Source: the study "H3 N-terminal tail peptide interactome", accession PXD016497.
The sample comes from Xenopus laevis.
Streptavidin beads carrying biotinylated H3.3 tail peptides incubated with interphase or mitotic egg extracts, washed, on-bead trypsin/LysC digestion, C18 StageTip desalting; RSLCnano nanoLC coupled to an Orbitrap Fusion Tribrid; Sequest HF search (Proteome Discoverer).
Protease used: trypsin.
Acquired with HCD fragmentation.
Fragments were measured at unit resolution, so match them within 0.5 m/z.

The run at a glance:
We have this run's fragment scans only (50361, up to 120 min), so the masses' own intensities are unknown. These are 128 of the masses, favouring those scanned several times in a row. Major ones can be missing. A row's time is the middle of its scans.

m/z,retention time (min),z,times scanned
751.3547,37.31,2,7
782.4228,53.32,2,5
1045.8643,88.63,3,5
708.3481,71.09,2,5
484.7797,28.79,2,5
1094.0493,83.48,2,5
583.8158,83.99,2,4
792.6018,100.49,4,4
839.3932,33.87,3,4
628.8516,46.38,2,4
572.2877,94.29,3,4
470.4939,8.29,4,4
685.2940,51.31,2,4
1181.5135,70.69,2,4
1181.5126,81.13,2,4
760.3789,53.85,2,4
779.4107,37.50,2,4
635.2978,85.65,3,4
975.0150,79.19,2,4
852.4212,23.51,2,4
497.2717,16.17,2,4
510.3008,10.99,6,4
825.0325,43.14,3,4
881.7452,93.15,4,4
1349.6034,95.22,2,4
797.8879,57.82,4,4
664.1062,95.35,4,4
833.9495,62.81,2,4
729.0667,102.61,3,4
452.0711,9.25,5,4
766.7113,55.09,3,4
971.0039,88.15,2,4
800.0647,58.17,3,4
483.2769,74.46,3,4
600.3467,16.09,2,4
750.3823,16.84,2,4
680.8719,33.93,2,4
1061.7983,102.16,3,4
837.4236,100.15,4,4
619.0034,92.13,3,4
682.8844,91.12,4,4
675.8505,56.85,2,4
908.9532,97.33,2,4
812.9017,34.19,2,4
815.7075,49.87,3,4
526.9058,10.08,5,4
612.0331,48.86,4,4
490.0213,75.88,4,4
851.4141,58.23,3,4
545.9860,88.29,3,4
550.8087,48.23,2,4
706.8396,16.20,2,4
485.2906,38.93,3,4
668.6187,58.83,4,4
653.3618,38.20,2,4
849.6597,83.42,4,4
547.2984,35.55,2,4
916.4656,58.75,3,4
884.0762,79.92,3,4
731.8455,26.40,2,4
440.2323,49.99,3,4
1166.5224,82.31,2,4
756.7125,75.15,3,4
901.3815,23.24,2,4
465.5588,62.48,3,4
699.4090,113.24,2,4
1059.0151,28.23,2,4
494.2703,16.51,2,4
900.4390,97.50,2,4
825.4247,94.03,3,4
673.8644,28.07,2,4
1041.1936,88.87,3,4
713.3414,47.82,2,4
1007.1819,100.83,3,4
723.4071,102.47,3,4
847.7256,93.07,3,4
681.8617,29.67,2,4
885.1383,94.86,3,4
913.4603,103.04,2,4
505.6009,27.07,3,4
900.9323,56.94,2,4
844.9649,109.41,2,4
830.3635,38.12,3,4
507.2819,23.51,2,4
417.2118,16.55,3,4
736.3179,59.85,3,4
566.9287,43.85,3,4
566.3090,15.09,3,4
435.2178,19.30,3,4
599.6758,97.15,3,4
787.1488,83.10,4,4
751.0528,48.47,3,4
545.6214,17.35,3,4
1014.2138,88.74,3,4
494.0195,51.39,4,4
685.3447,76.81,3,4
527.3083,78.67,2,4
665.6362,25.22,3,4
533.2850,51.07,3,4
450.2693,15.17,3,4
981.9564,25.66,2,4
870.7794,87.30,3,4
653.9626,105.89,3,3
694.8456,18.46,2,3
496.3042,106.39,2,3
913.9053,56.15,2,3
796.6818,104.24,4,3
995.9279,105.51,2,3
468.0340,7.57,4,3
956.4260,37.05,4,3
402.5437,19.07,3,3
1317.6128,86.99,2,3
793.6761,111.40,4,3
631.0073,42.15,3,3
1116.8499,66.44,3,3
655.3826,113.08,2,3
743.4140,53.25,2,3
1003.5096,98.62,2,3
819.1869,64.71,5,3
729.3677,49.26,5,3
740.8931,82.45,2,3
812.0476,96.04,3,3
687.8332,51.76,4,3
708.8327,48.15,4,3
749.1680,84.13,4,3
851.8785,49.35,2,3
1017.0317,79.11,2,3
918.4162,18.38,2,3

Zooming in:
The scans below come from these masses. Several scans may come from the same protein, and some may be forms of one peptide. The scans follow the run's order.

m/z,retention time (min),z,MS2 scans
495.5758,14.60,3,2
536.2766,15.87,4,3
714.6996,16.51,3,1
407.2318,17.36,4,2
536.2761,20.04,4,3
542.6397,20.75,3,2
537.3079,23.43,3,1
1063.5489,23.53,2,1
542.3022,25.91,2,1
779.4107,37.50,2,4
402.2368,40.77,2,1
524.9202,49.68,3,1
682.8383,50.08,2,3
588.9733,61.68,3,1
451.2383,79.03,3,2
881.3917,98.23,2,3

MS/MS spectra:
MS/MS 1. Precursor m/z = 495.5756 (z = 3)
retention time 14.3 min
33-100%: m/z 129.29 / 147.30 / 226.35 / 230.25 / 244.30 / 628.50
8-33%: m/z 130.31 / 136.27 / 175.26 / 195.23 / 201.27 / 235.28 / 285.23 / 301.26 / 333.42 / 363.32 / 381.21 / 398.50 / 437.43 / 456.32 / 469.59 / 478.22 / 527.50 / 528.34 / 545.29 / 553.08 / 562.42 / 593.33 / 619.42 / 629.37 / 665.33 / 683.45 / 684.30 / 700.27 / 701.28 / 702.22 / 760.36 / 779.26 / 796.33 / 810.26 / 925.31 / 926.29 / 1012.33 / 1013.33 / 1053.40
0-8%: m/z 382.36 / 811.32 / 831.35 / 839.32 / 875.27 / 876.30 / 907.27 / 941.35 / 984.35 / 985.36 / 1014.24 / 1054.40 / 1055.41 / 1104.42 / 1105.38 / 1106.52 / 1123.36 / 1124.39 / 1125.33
Labelled peaks: 129.29 is y(1)-H2O, 244.30 is y(2), 628.50 is y(10) 2+, 147.30 is y(1), 230.25 is b(2), 226.35 is y(2)-H2O, 381.21 is y(3), 528.34 is y(4), 527.50 is y(8) 2+, 925.31 is y(7), 665.33 is y(5), 683.45 is y(11)-H2O 2+, 553.08 is b(9) 2+, 796.33 is y(6), 619.42 is y(10)-H2O 2+, 301.26 is b(3), 926.29 is y(7) iso1, 333.42 is y(5) 2+, 1053.40 is y(8), 382.36 is y(3) iso1, 1054.40 is y(8) iso1, 1104.42 is b(9)
Best hit: TQAMKEMHFHPK - 99%

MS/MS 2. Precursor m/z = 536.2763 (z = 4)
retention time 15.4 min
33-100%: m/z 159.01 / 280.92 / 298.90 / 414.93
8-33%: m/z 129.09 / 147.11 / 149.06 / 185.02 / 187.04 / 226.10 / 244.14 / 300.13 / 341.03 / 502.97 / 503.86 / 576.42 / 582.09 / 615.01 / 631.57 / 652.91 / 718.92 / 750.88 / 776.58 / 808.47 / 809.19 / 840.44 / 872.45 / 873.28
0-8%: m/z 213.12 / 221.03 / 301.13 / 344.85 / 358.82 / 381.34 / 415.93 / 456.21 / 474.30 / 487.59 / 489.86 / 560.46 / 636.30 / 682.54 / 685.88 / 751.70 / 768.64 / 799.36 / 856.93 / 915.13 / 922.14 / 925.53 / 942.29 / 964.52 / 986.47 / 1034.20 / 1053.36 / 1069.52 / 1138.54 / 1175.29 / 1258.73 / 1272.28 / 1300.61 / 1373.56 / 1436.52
Labelled peaks: 159.01 is a(2), 652.91 is y(16) 3+, 129.09 is y(1)-H2O, 244.14 is y(2), 582.09 is y(14) 3+ or b(15)-H2O 3+, 872.45 is y(14) 2+ or b(15)-H2O 2+, 808.47 is y(13) 2+, 187.04 is b(2), 750.88 is y(12) 2+, 615.01 is y(15) 3+, 226.10 is y(2)-H2O, 147.11 is y(1), 685.88 is y(17) 3+, 636.30 is y(10) 2+, 1053.36 is y(8), 922.14 is y(15) 2+, 942.29 is b(9)
Best hit: SVLVKDTQAM[+15.9949]KEMHFHPK - 50%; SVLVKDTQAMKEM[+15.9949]HFHPK - 50%
Localization is not certain.

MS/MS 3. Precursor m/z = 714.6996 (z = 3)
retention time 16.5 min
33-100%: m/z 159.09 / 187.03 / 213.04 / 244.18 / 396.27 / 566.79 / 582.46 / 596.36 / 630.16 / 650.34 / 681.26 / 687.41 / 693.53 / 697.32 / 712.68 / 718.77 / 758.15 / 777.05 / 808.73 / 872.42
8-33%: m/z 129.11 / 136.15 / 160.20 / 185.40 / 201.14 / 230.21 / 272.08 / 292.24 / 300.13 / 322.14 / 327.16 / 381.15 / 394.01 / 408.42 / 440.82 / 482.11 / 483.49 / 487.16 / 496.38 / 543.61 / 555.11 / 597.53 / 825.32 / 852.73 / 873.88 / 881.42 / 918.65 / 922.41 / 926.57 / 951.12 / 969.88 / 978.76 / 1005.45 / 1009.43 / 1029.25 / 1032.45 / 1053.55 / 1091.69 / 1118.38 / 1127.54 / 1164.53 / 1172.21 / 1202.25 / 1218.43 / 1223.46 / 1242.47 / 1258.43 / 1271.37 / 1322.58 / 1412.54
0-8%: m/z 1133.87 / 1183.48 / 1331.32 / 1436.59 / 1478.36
Against scan 1, the neutral mass is about 657.37 Da heavier. Recurring here: that scan's y(2), y(3) and y(8). Moved by the same mass, divided by the ion's charge: scan 1's b(9) 2+ to 881.42 (b(15) 2+ here).
Labelled peaks: 808.73 is y(13) 2+, 244.18 is y(2), 159.09 is a(2), 187.03 is b(2), 872.42 is y(14) 2+, 129.11 is y(1)-H2O, 922.41 is y(15) 2+, 881.42 is b(15) 2+, 381.15 is y(3), 1053.55 is y(8), 300.13 is b(3), 978.76 is y(16) 2+, 272.08 is a(3), 1183.48 is y(9)-NH3
Best hit: SVLVKDTQAM[+15.9949]KEMHFHPK - 75%; SVLVKDTQAMKEM[+15.9949]HFHPK - 20%
Localization is not certain.

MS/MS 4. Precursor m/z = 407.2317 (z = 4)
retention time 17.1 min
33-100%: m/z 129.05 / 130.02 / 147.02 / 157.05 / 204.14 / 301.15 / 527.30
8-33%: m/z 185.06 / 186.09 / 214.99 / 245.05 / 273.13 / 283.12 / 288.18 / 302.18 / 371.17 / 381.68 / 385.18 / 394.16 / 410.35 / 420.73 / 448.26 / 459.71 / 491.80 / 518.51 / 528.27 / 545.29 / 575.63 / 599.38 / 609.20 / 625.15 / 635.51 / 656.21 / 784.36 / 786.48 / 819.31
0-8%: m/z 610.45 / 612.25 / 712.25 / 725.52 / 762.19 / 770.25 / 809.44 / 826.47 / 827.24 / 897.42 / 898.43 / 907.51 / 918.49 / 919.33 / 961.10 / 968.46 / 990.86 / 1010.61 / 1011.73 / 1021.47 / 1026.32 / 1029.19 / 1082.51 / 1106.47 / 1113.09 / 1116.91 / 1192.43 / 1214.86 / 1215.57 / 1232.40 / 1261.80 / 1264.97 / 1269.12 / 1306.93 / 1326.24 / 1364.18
Labelled peaks: 129.05 is y(1)-H2O, 301.15 is y(3), 157.05 is a(2) or b(3) 2+, 527.30 is b(5), 147.02 is y(1), 204.14 is y(2), 185.06 is b(2), 420.73 is b(8) 2+, 273.13 is y(5) 2+, 545.29 is y(5), 448.26 is y(4), 283.12 is y(3)-H2O, 394.16 is y(8) 2+, 786.48 is y(8), 656.21 is y(7)-NH3, 897.42 is y(9)-NH3, 1010.61 is b(10)
Best hit: ALKDVKGQIGAPM[+15.9949]PGK - 99%

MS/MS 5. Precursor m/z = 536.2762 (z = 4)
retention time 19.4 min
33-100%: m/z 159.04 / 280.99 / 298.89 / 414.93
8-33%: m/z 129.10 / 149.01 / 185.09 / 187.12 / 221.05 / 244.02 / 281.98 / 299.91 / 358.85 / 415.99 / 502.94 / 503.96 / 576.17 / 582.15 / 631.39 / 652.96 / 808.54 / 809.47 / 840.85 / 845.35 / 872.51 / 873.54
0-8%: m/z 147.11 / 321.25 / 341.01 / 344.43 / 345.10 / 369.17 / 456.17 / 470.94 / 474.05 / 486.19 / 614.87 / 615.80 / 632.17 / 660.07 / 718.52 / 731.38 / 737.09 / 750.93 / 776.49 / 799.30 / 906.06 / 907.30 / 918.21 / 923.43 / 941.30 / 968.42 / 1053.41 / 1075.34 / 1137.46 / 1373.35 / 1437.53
Labelled peaks: 159.04 is a(2), 129.10 is y(1)-H2O, 244.02 is y(2), 652.96 is y(16) 3+, 187.12 is b(2), 582.15 is y(14) 3+ or b(15)-H2O 3+, 872.51 is y(14) 2+ or b(15)-H2O 2+, 808.54 is y(13) 2+, 576.17 is y(14)-H2O 3+ or y(14)-NH3 3+, 147.11 is y(1), 750.93 is y(12) 2+, 941.30 is y(7)
Best hit: SVLVKDTQAMKEM[+15.9949]HFHPK - 75%; SVLVKDTQAM[+15.9949]KEMHFHPK - 10%
Localization is not certain.

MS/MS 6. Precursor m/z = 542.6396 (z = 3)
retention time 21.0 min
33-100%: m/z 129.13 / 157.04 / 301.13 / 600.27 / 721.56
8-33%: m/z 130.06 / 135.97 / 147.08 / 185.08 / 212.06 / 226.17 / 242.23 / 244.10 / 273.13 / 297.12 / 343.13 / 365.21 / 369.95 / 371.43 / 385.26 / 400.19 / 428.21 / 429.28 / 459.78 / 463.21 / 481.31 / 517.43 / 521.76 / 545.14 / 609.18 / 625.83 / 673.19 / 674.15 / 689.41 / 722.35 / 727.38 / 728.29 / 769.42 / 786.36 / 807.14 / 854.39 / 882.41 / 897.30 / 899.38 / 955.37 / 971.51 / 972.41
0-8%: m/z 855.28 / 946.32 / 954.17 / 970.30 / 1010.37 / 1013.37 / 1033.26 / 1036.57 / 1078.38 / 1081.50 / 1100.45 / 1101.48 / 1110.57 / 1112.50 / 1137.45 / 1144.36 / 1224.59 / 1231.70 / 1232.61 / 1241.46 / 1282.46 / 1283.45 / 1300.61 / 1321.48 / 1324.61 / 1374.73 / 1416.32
Same neutral mass as scan 4, in a different charge state, but 4 min later. Shared peaks include that scan's b(2), y(1), y(3), y(5), y(5) 2+ and y(8).
Labelled peaks: 129.13 is y(1)-H2O, 301.13 is y(3), 157.04 is a(2) or b(3) 2+, 721.56 is y(14) 2+, 600.27 is y(12) 2+, 481.31 is y(14) 3+, 673.19 is y(7), 545.14 is y(5), 428.21 is b(4), 147.08 is y(1), 185.08 is b(2), 400.19 is a(4) or y(12) 3+, 273.13 is y(5) 2+, 786.36 is y(8), 971.51 is y(10), 1081.50 is b(11)
Best hit: ALKDVKGQIGAPM[+15.9949]PGK - 99%

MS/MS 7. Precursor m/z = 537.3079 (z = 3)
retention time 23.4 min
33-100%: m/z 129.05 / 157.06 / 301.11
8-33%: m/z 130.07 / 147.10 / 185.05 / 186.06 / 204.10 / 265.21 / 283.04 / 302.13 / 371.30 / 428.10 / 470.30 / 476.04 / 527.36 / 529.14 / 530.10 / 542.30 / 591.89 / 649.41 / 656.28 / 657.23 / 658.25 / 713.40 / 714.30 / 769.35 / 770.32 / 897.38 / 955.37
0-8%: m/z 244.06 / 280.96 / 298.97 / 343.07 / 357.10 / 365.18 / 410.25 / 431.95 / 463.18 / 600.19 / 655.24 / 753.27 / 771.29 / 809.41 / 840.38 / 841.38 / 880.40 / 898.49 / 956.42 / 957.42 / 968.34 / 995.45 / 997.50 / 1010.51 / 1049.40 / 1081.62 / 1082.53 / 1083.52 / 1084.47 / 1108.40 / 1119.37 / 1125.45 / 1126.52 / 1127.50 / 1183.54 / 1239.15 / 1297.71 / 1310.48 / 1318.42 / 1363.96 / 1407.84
Against scan 6, this peptide measures about 16.00 Da lighter. The peaks in common include scan 6's b(2), b(4), b(11), y(1) and y(3). Moved by the same mass, divided by the ion's charge: that scan's y(5) to 529.14, y(5) 2+ to 265.21, y(7) to 657.23, y(8) to 770.32, y(10) to 955.37.
Labelled peaks: 301.11 is y(3), 129.05 is y(1)-H2O, 157.06 is a(2), 657.23 is y(7), 529.14 is y(5), 713.40 is y(14) 2+, 476.04 is y(14) 3+, 204.10 is y(2), 649.41 is y(13) 2+, 658.25 is y(7) iso1, 147.10 is y(1), 770.32 is y(8), 185.05 is b(2), 527.36 is b(5), 591.89 is y(12) 2+, 530.10 is y(5) iso1, 428.10 is b(4), 542.30 is y(11) 2+, 265.21 is y(5) 2+, 955.37 is y(10), 283.04 is y(3)-H2O, 956.42 is y(10) iso1, 600.19 is y(6), 410.25 is b(4)-H2O, 1081.62 is b(11), 840.38 is b(8), 771.29 is y(8) iso1, 841.38 is b(8) iso1, 1010.51 is b(10), 1297.71 is y(13)
Best hit: ALKDVKGQIGAPMPGK - 99%

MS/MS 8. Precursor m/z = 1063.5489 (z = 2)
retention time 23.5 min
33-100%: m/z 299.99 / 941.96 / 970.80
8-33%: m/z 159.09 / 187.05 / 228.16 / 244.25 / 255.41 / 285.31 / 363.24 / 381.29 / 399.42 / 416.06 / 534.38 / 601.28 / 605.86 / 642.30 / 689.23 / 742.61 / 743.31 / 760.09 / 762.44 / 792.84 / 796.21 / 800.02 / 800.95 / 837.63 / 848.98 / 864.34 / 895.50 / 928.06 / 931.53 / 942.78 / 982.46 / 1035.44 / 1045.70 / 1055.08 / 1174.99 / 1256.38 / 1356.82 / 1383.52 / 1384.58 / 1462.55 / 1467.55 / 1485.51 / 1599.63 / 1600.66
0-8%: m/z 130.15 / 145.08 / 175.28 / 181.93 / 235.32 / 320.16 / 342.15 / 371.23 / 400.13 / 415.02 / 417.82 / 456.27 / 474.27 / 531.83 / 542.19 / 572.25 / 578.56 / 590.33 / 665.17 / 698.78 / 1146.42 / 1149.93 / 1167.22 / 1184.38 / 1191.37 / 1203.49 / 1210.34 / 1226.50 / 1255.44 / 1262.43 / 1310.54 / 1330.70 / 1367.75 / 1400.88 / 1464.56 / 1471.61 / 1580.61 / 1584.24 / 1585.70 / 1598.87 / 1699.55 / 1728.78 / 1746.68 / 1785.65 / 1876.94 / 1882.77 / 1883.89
Against scan 1, the neutral mass is about 641.38 Da heavier. Recurring here: that scan's y(2), y(5) and y(6).
Labelled peaks: 941.96 is b(16) 2+, 299.99 is b(3), 970.80 is y(16) 2+, 244.25 is y(2), 187.05 is b(2), 1035.44 is y(8)-H2O, 864.34 is y(14) 2+ or b(15)-H2O 2+, 642.30 is b(6), 743.31 is b(7), 363.24 is y(3)-H2O, 1599.63 is y(13), 796.21 is y(6), 1383.52 is y(11), 159.09 is a(2), 1600.66 is y(13) iso1, 399.42 is b(4), 381.29 is y(3) or b(4)-H2O, 601.28 is b(11) 2+, 1467.55 is y(12)-NH3, 665.17 is y(5), 1882.77 is b(16), 1580.61 is b(14)-H2O, 1255.44 is y(10), 1728.78 is b(15)-NH3, 371.23 is a(4), 1598.87 is b(14), 130.15 is y(1)-NH3, 1330.70 is b(12), 1883.89 is b(16) iso1
Best hit: SVLVKDTQAMKEMHFHPK - 99%

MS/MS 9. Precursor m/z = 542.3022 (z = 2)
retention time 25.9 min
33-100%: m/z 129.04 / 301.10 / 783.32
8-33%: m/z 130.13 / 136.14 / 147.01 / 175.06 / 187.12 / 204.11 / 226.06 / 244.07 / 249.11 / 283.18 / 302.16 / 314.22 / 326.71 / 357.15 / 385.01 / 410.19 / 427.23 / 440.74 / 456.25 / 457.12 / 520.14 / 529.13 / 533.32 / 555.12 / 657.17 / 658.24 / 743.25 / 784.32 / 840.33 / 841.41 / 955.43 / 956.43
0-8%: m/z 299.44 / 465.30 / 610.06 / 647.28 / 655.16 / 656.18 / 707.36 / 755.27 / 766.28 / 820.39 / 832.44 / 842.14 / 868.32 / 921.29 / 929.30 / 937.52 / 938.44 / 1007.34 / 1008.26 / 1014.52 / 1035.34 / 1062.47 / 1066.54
Against scan 7, this peptide measures about 526.31 Da lighter. Recurring here: that scan's y(1), y(2), y(3), y(5), y(7) and y(10). Shifted by that mass: that scan's b(8) to 314.22 (b(3) here), b(11) to 555.12 (b(6) here).
Labelled peaks: 301.10 is y(3), 783.32 is b(8), 129.04 is y(1)-H2O, 147.01 is y(1), 533.32 is prec-H2O 2+, 784.32 is b(8) iso1, 204.11 is y(2), 657.17 is y(7), 555.12 is b(6), 955.43 is y(10), 427.23 is b(4), 956.43 is y(10) iso1, 529.13 is y(5), 283.18 is y(3)-H2O, 326.71 is b(7) 2+, 314.22 is b(3), 658.24 is y(7) iso1, 410.19 is b(4)-NH3, 766.28 is b(8)-NH3, 755.27 is a(8), 938.44 is y(10)-NH3, 937.52 is b(10)
Best hit: KGQIGAPMPGK - 99%

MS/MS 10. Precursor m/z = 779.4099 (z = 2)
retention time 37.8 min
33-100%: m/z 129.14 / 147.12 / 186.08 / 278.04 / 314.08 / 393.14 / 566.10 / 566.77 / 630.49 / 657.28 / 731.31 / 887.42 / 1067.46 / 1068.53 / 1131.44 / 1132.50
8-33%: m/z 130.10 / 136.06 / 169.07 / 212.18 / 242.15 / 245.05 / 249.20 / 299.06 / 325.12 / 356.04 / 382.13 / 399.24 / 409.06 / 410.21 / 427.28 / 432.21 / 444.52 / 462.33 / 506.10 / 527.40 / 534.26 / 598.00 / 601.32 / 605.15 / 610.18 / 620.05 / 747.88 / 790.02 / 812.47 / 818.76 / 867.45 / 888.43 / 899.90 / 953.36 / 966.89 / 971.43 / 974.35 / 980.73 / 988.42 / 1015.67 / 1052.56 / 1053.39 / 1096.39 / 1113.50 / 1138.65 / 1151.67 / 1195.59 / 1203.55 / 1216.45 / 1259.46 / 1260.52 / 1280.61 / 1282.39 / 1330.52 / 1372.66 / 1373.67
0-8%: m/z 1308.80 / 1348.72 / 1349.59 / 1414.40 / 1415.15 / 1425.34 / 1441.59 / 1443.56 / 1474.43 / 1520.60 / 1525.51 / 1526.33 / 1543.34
Labelled peaks: 186.08 is b(2), 278.04 is y(2), 129.14 is y(1)-H2O, 1131.44 is y(10), 887.42 is y(8), 566.10 is y(10) 2+, 1132.50 is y(10) iso1, 147.12 is y(1), 393.14 is y(3), 630.49 is y(12) 2+, 888.43 is y(8) iso1, 1280.61 is b(13), 605.15 is y(5), 427.28 is b(5), 410.21 is b(5)-NH3, 399.24 is a(5), 356.04 is b(4), 506.10 is y(4) or b(6)-H2O, 953.36 is b(10), 444.52 is y(8) 2+, 299.06 is b(3), 1259.46 is y(12), 409.06 is b(5)-H2O, 169.07 is b(2)-NH3, 1372.66 is y(13), 1052.56 is b(11), 1113.50 is y(10)-H2O, 1373.67 is y(13) iso1
Best hit: GQIGAPM[+15.9949]PGKVIDMK - 99%

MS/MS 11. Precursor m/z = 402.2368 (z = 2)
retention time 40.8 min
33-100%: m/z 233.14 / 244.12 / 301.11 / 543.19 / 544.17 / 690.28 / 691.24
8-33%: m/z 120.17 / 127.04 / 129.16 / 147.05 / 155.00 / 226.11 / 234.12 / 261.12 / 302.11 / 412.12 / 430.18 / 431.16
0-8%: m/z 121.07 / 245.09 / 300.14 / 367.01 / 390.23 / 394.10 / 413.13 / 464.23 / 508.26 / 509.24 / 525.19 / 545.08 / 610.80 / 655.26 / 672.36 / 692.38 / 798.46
Labelled peaks: 301.11 is y(3), 543.19 is y(5), 233.14 is a(2), 690.28 is y(6), 244.12 is y(2), 544.17 is y(5) iso1, 430.18 is y(4), 120.17 is imm F, 412.12 is y(4)-H2O, 261.12 is b(2), 226.11 is y(2)-H2O, 129.16 is y(1)-H2O, 147.05 is y(1), 431.16 is y(4) iso1, 525.19 is y(5)-H2O, 672.36 is y(6)-H2O
Best hit: LFLEGPK - 99%

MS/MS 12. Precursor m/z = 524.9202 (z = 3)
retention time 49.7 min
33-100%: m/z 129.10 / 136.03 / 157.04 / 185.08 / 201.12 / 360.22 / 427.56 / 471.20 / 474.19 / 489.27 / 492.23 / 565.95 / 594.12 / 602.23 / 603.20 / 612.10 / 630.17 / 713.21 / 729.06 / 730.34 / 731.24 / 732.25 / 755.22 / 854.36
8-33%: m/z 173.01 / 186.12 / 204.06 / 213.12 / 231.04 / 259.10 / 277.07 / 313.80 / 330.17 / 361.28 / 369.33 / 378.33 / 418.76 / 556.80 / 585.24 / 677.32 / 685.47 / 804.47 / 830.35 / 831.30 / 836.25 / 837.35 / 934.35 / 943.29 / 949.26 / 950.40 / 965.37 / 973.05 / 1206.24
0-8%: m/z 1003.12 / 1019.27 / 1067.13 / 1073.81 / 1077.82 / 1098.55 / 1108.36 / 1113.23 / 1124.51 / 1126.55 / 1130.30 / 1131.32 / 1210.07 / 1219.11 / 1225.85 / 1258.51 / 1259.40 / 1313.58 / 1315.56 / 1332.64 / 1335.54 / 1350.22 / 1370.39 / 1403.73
Labelled peaks: 157.04 is a(2), 602.23 is y(5), 185.08 is b(2), 360.22 is y(3), 565.95 is y(9) 2+, 730.34 is y(12) 2+, 630.17 is y(10) 2+, 489.27 is y(4), 129.10 is y(1)-H2O, 492.23 is y(8) 2+, 427.56 is y(7) 2+, 755.22 is y(6), 854.36 is y(7), 685.47 is b(11) 2+, 556.80 is y(9)-H2O 2+, 585.24 is y(5)-NH3, 204.06 is y(2), 378.33 is y(6) 2+, 837.35 is y(7)-NH3, 369.33 is y(6)-H2O 2+, 965.37 is y(8)-H2O, 361.28 is y(3) iso1, 1259.40 is y(10)
Best hit: IAEEFEVELERGK and an aluminium ion in place of three protons (+23.958 Da), position not fixed by the fragments - 90%

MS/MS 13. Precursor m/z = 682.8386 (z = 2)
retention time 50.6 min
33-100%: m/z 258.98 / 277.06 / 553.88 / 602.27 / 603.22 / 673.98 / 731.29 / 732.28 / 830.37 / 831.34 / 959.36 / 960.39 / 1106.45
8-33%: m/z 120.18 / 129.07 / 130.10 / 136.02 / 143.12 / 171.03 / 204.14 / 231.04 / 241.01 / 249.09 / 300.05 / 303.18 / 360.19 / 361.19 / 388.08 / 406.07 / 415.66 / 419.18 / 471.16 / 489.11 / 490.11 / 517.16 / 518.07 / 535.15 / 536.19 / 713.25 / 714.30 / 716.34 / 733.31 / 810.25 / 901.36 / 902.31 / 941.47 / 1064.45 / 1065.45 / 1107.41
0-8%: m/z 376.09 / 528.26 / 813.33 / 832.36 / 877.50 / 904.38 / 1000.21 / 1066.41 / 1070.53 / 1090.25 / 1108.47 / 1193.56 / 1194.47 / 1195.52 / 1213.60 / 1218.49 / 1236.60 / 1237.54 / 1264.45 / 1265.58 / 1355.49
Compared with scan 12, the neutral mass is about 208.08 Da lighter. Recurring here: scan 12's y(2), y(3), y(4) and y(5).
Labelled peaks: 731.29 is y(6), 830.37 is y(7), 258.98 is b(2), 831.34 is y(7) iso1, 959.36 is y(8), 602.27 is y(5), 553.88 is y(9) 2+, 732.28 is y(6) iso1, 673.98 is prec-H2O 2+, 960.39 is y(8) iso1, 1106.45 is y(9), 231.04 is a(2), 489.11 is y(4), 388.08 is b(3)-H2O, 120.18 is imm F, 241.01 is b(2)-H2O, 360.19 is y(3), 517.16 is b(4)-H2O, 129.07 is y(1)-H2O, 535.15 is b(4), 406.07 is b(3), 415.66 is y(7) 2+, 204.14 is y(2), 713.25 is y(6)-H2O, 941.47 is y(8)-H2O, 471.16 is y(4)-H2O or y(8)-H2O 2+, 813.33 is y(7)-NH3
Best hit: EEFEVELERGK - 99%

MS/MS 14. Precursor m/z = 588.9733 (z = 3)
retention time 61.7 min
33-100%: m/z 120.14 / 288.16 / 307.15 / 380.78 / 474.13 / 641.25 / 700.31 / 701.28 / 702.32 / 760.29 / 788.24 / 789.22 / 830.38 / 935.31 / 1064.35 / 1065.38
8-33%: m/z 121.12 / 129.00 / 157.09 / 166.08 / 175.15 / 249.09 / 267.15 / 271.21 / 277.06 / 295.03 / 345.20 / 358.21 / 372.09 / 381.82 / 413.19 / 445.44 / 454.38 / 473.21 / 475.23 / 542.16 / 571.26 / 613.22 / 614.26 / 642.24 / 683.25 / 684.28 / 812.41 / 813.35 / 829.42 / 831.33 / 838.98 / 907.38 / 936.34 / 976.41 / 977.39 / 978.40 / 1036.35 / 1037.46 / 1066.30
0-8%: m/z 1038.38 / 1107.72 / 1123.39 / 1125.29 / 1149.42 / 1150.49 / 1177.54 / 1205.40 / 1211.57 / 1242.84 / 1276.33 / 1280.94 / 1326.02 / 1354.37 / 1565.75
Labelled peaks: 788.24 is b(7), 701.28 is y(6), 1064.35 is b(9), 120.14 is imm F, 474.13 is y(4), 641.25 is b(6), 935.31 is b(8), 789.22 is b(7) iso1, 1065.38 is b(9) iso1, 830.38 is y(7), 288.16 is y(2), 613.22 is a(6), 936.34 is b(8) iso1, 175.15 is y(1), 542.16 is b(5), 977.39 is y(8), 831.33 is y(7) iso1, 157.09 is y(1)-H2O, 571.26 is y(5)-NH3, 475.23 is y(4) iso1, 129.00 is b(2), 295.03 is y(5) 2+, 978.40 is y(8) iso1, 684.28 is y(6)-NH3, 683.25 is y(6)-H2O, 413.19 is b(4), 1177.54 is b(10), 1149.42 is a(10)
Best hit: AGQREVFFELNGQ[+0.9840]LR - 55%; AGQREVFFELN[+0.9840]GQLR - 40%
Localization is not certain.

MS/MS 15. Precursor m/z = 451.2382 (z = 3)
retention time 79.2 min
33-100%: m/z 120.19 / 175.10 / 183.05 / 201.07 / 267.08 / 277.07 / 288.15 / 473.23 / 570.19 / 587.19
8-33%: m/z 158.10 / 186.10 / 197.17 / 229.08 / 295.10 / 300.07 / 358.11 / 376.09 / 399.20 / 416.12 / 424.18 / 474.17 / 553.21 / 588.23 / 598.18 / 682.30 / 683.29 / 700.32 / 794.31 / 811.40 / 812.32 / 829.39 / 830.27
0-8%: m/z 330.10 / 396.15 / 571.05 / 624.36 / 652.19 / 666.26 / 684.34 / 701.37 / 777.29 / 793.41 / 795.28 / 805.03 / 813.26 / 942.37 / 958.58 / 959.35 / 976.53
Labelled peaks: 587.19 is y(5), 473.23 is y(4), 120.19 is imm F, 201.07 is a(2), 288.15 is y(2), 175.10 is y(1), 700.32 is y(6), 229.08 is b(2), 683.29 is y(6)-NH3, 553.21 is y(9)-H2O 2+, 588.23 is y(5) iso1, 376.09 is b(3), 358.11 is b(3)-H2O, 829.39 is y(7), 416.12 is y(3), 399.20 is y(3)-NH3, 474.17 is y(4) iso1, 158.10 is y(1)-NH3, 811.40 is y(7)-H2O, 830.27 is y(7) iso1, 701.37 is y(6) iso1, 976.53 is y(8), 652.19 is b(5), 684.34 is y(6)-NH3 iso1
Best hit: EVFFELNGQLR - 99%

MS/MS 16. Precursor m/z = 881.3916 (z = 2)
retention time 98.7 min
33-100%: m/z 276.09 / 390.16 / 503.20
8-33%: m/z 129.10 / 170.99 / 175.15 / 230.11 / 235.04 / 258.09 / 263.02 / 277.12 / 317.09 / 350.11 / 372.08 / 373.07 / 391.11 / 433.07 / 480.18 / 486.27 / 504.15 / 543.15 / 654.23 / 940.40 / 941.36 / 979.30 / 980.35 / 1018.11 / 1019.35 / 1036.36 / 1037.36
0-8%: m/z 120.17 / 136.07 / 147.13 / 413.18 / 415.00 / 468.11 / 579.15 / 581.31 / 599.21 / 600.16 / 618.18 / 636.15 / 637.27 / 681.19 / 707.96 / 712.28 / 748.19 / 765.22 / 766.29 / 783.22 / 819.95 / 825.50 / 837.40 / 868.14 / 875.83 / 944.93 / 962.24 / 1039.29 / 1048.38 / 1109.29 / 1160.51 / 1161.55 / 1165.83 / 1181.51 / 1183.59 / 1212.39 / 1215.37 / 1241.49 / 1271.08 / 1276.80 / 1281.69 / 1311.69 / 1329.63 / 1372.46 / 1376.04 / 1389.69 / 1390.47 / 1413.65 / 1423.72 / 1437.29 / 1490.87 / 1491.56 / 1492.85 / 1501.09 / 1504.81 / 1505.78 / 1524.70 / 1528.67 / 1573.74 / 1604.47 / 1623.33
Labelled peaks: 390.16 is y(3), 276.09 is y(2), 503.20 is y(4), 979.30 is y(8) or b(9), 373.07 is y(3)-NH3, 175.15 is y(1), 235.04 is a(2), 263.02 is b(2), 391.11 is y(3) iso1, 1036.36 is y(9), 372.08 is y(3)-H2O, 433.07 is b(4)-H2O, 654.23 is y(5), 258.09 is y(2)-H2O, 1037.36 is y(9) iso1, 350.11 is b(3), 504.15 is y(4) iso1, 486.27 is y(4)-NH3, 1183.59 is y(10), 637.27 is y(5)-NH3, 579.15 is b(5), 636.15 is y(5)-H2O, 1372.46 is b(12), 1241.49 is b(11)-H2O
Best hit: DFSTQFGPVEC[+47.9847]LNTR - 90%

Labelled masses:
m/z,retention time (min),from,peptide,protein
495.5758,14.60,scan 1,TQAMKEMHFHPK,Pyruvate carboxylase (A0A1L8GCZ4)
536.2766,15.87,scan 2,SVLVKDTQAM[+15.9949]KEMHFHPK (site uncertain),Pyruvate carboxylase (A0A1L8GCZ4)
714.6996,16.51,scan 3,SVLVKDTQAM[+15.9949]KEMHFHPK (site uncertain),Pyruvate carboxylase (A0A1L8GCZ4)
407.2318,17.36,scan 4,ALKDVKGQIGAPM[+15.9949]PGK,Pyruvate carboxylase (A0A1L8GCZ4)
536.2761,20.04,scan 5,SVLVKDTQAMKEM[+15.9949]HFHPK (site uncertain),Pyruvate carboxylase (A0A1L8GCZ4)
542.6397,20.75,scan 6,ALKDVKGQIGAPM[+15.9949]PGK,Pyruvate carboxylase (A0A1L8GCZ4)
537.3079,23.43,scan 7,ALKDVKGQIGAPMPGK,Pyruvate carboxylase (A0A1L8GCZ4)
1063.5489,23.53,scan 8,SVLVKDTQAMKEMHFHPK,Pyruvate carboxylase (A0A1L8GCZ4)
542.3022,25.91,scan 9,KGQIGAPMPGK,Pyruvate carboxylase (A0A1L8GCZ4)
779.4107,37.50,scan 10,GQIGAPM[+15.9949]PGKVIDMK,Pyruvate carboxylase (A0A1L8GCZ4)
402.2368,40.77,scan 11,LFLEGPK,Pyruvate carboxylase (A0A1L8GCZ4)
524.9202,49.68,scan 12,"IAEEFEVELERGK plus an aluminium ion in place of three protons (+23.958 Da), site not determined",Pyruvate carboxylase (A0A1L8GCZ4)
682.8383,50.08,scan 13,EEFEVELERGK,Pyruvate carboxylase (A0A1L8GCZ4)
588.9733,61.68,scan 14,AGQREVFFELNGQ[+0.9840]LR (site uncertain),Pyruvate carboxylase (A0A1L8GCZ4)
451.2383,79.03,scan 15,EVFFELNGQLR,Pyruvate carboxylase (A0A1L8GCZ4)
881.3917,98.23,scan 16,DFSTQFGPVEC[+47.9847]LNTR,Pyruvate carboxylase (A0A1L8GCZ4)

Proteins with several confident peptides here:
- Scans 1, 2, 3, 4, 5, 6, 7, 8, 9, 10, 11, 12, 13, 14, 15 and 16: 11 peptides of Pyruvate carboxylase (LOC108715122, A0A1L8GCZ4). These scans cover residues 1021-1055 and 1070-1123 of its 1177 residues.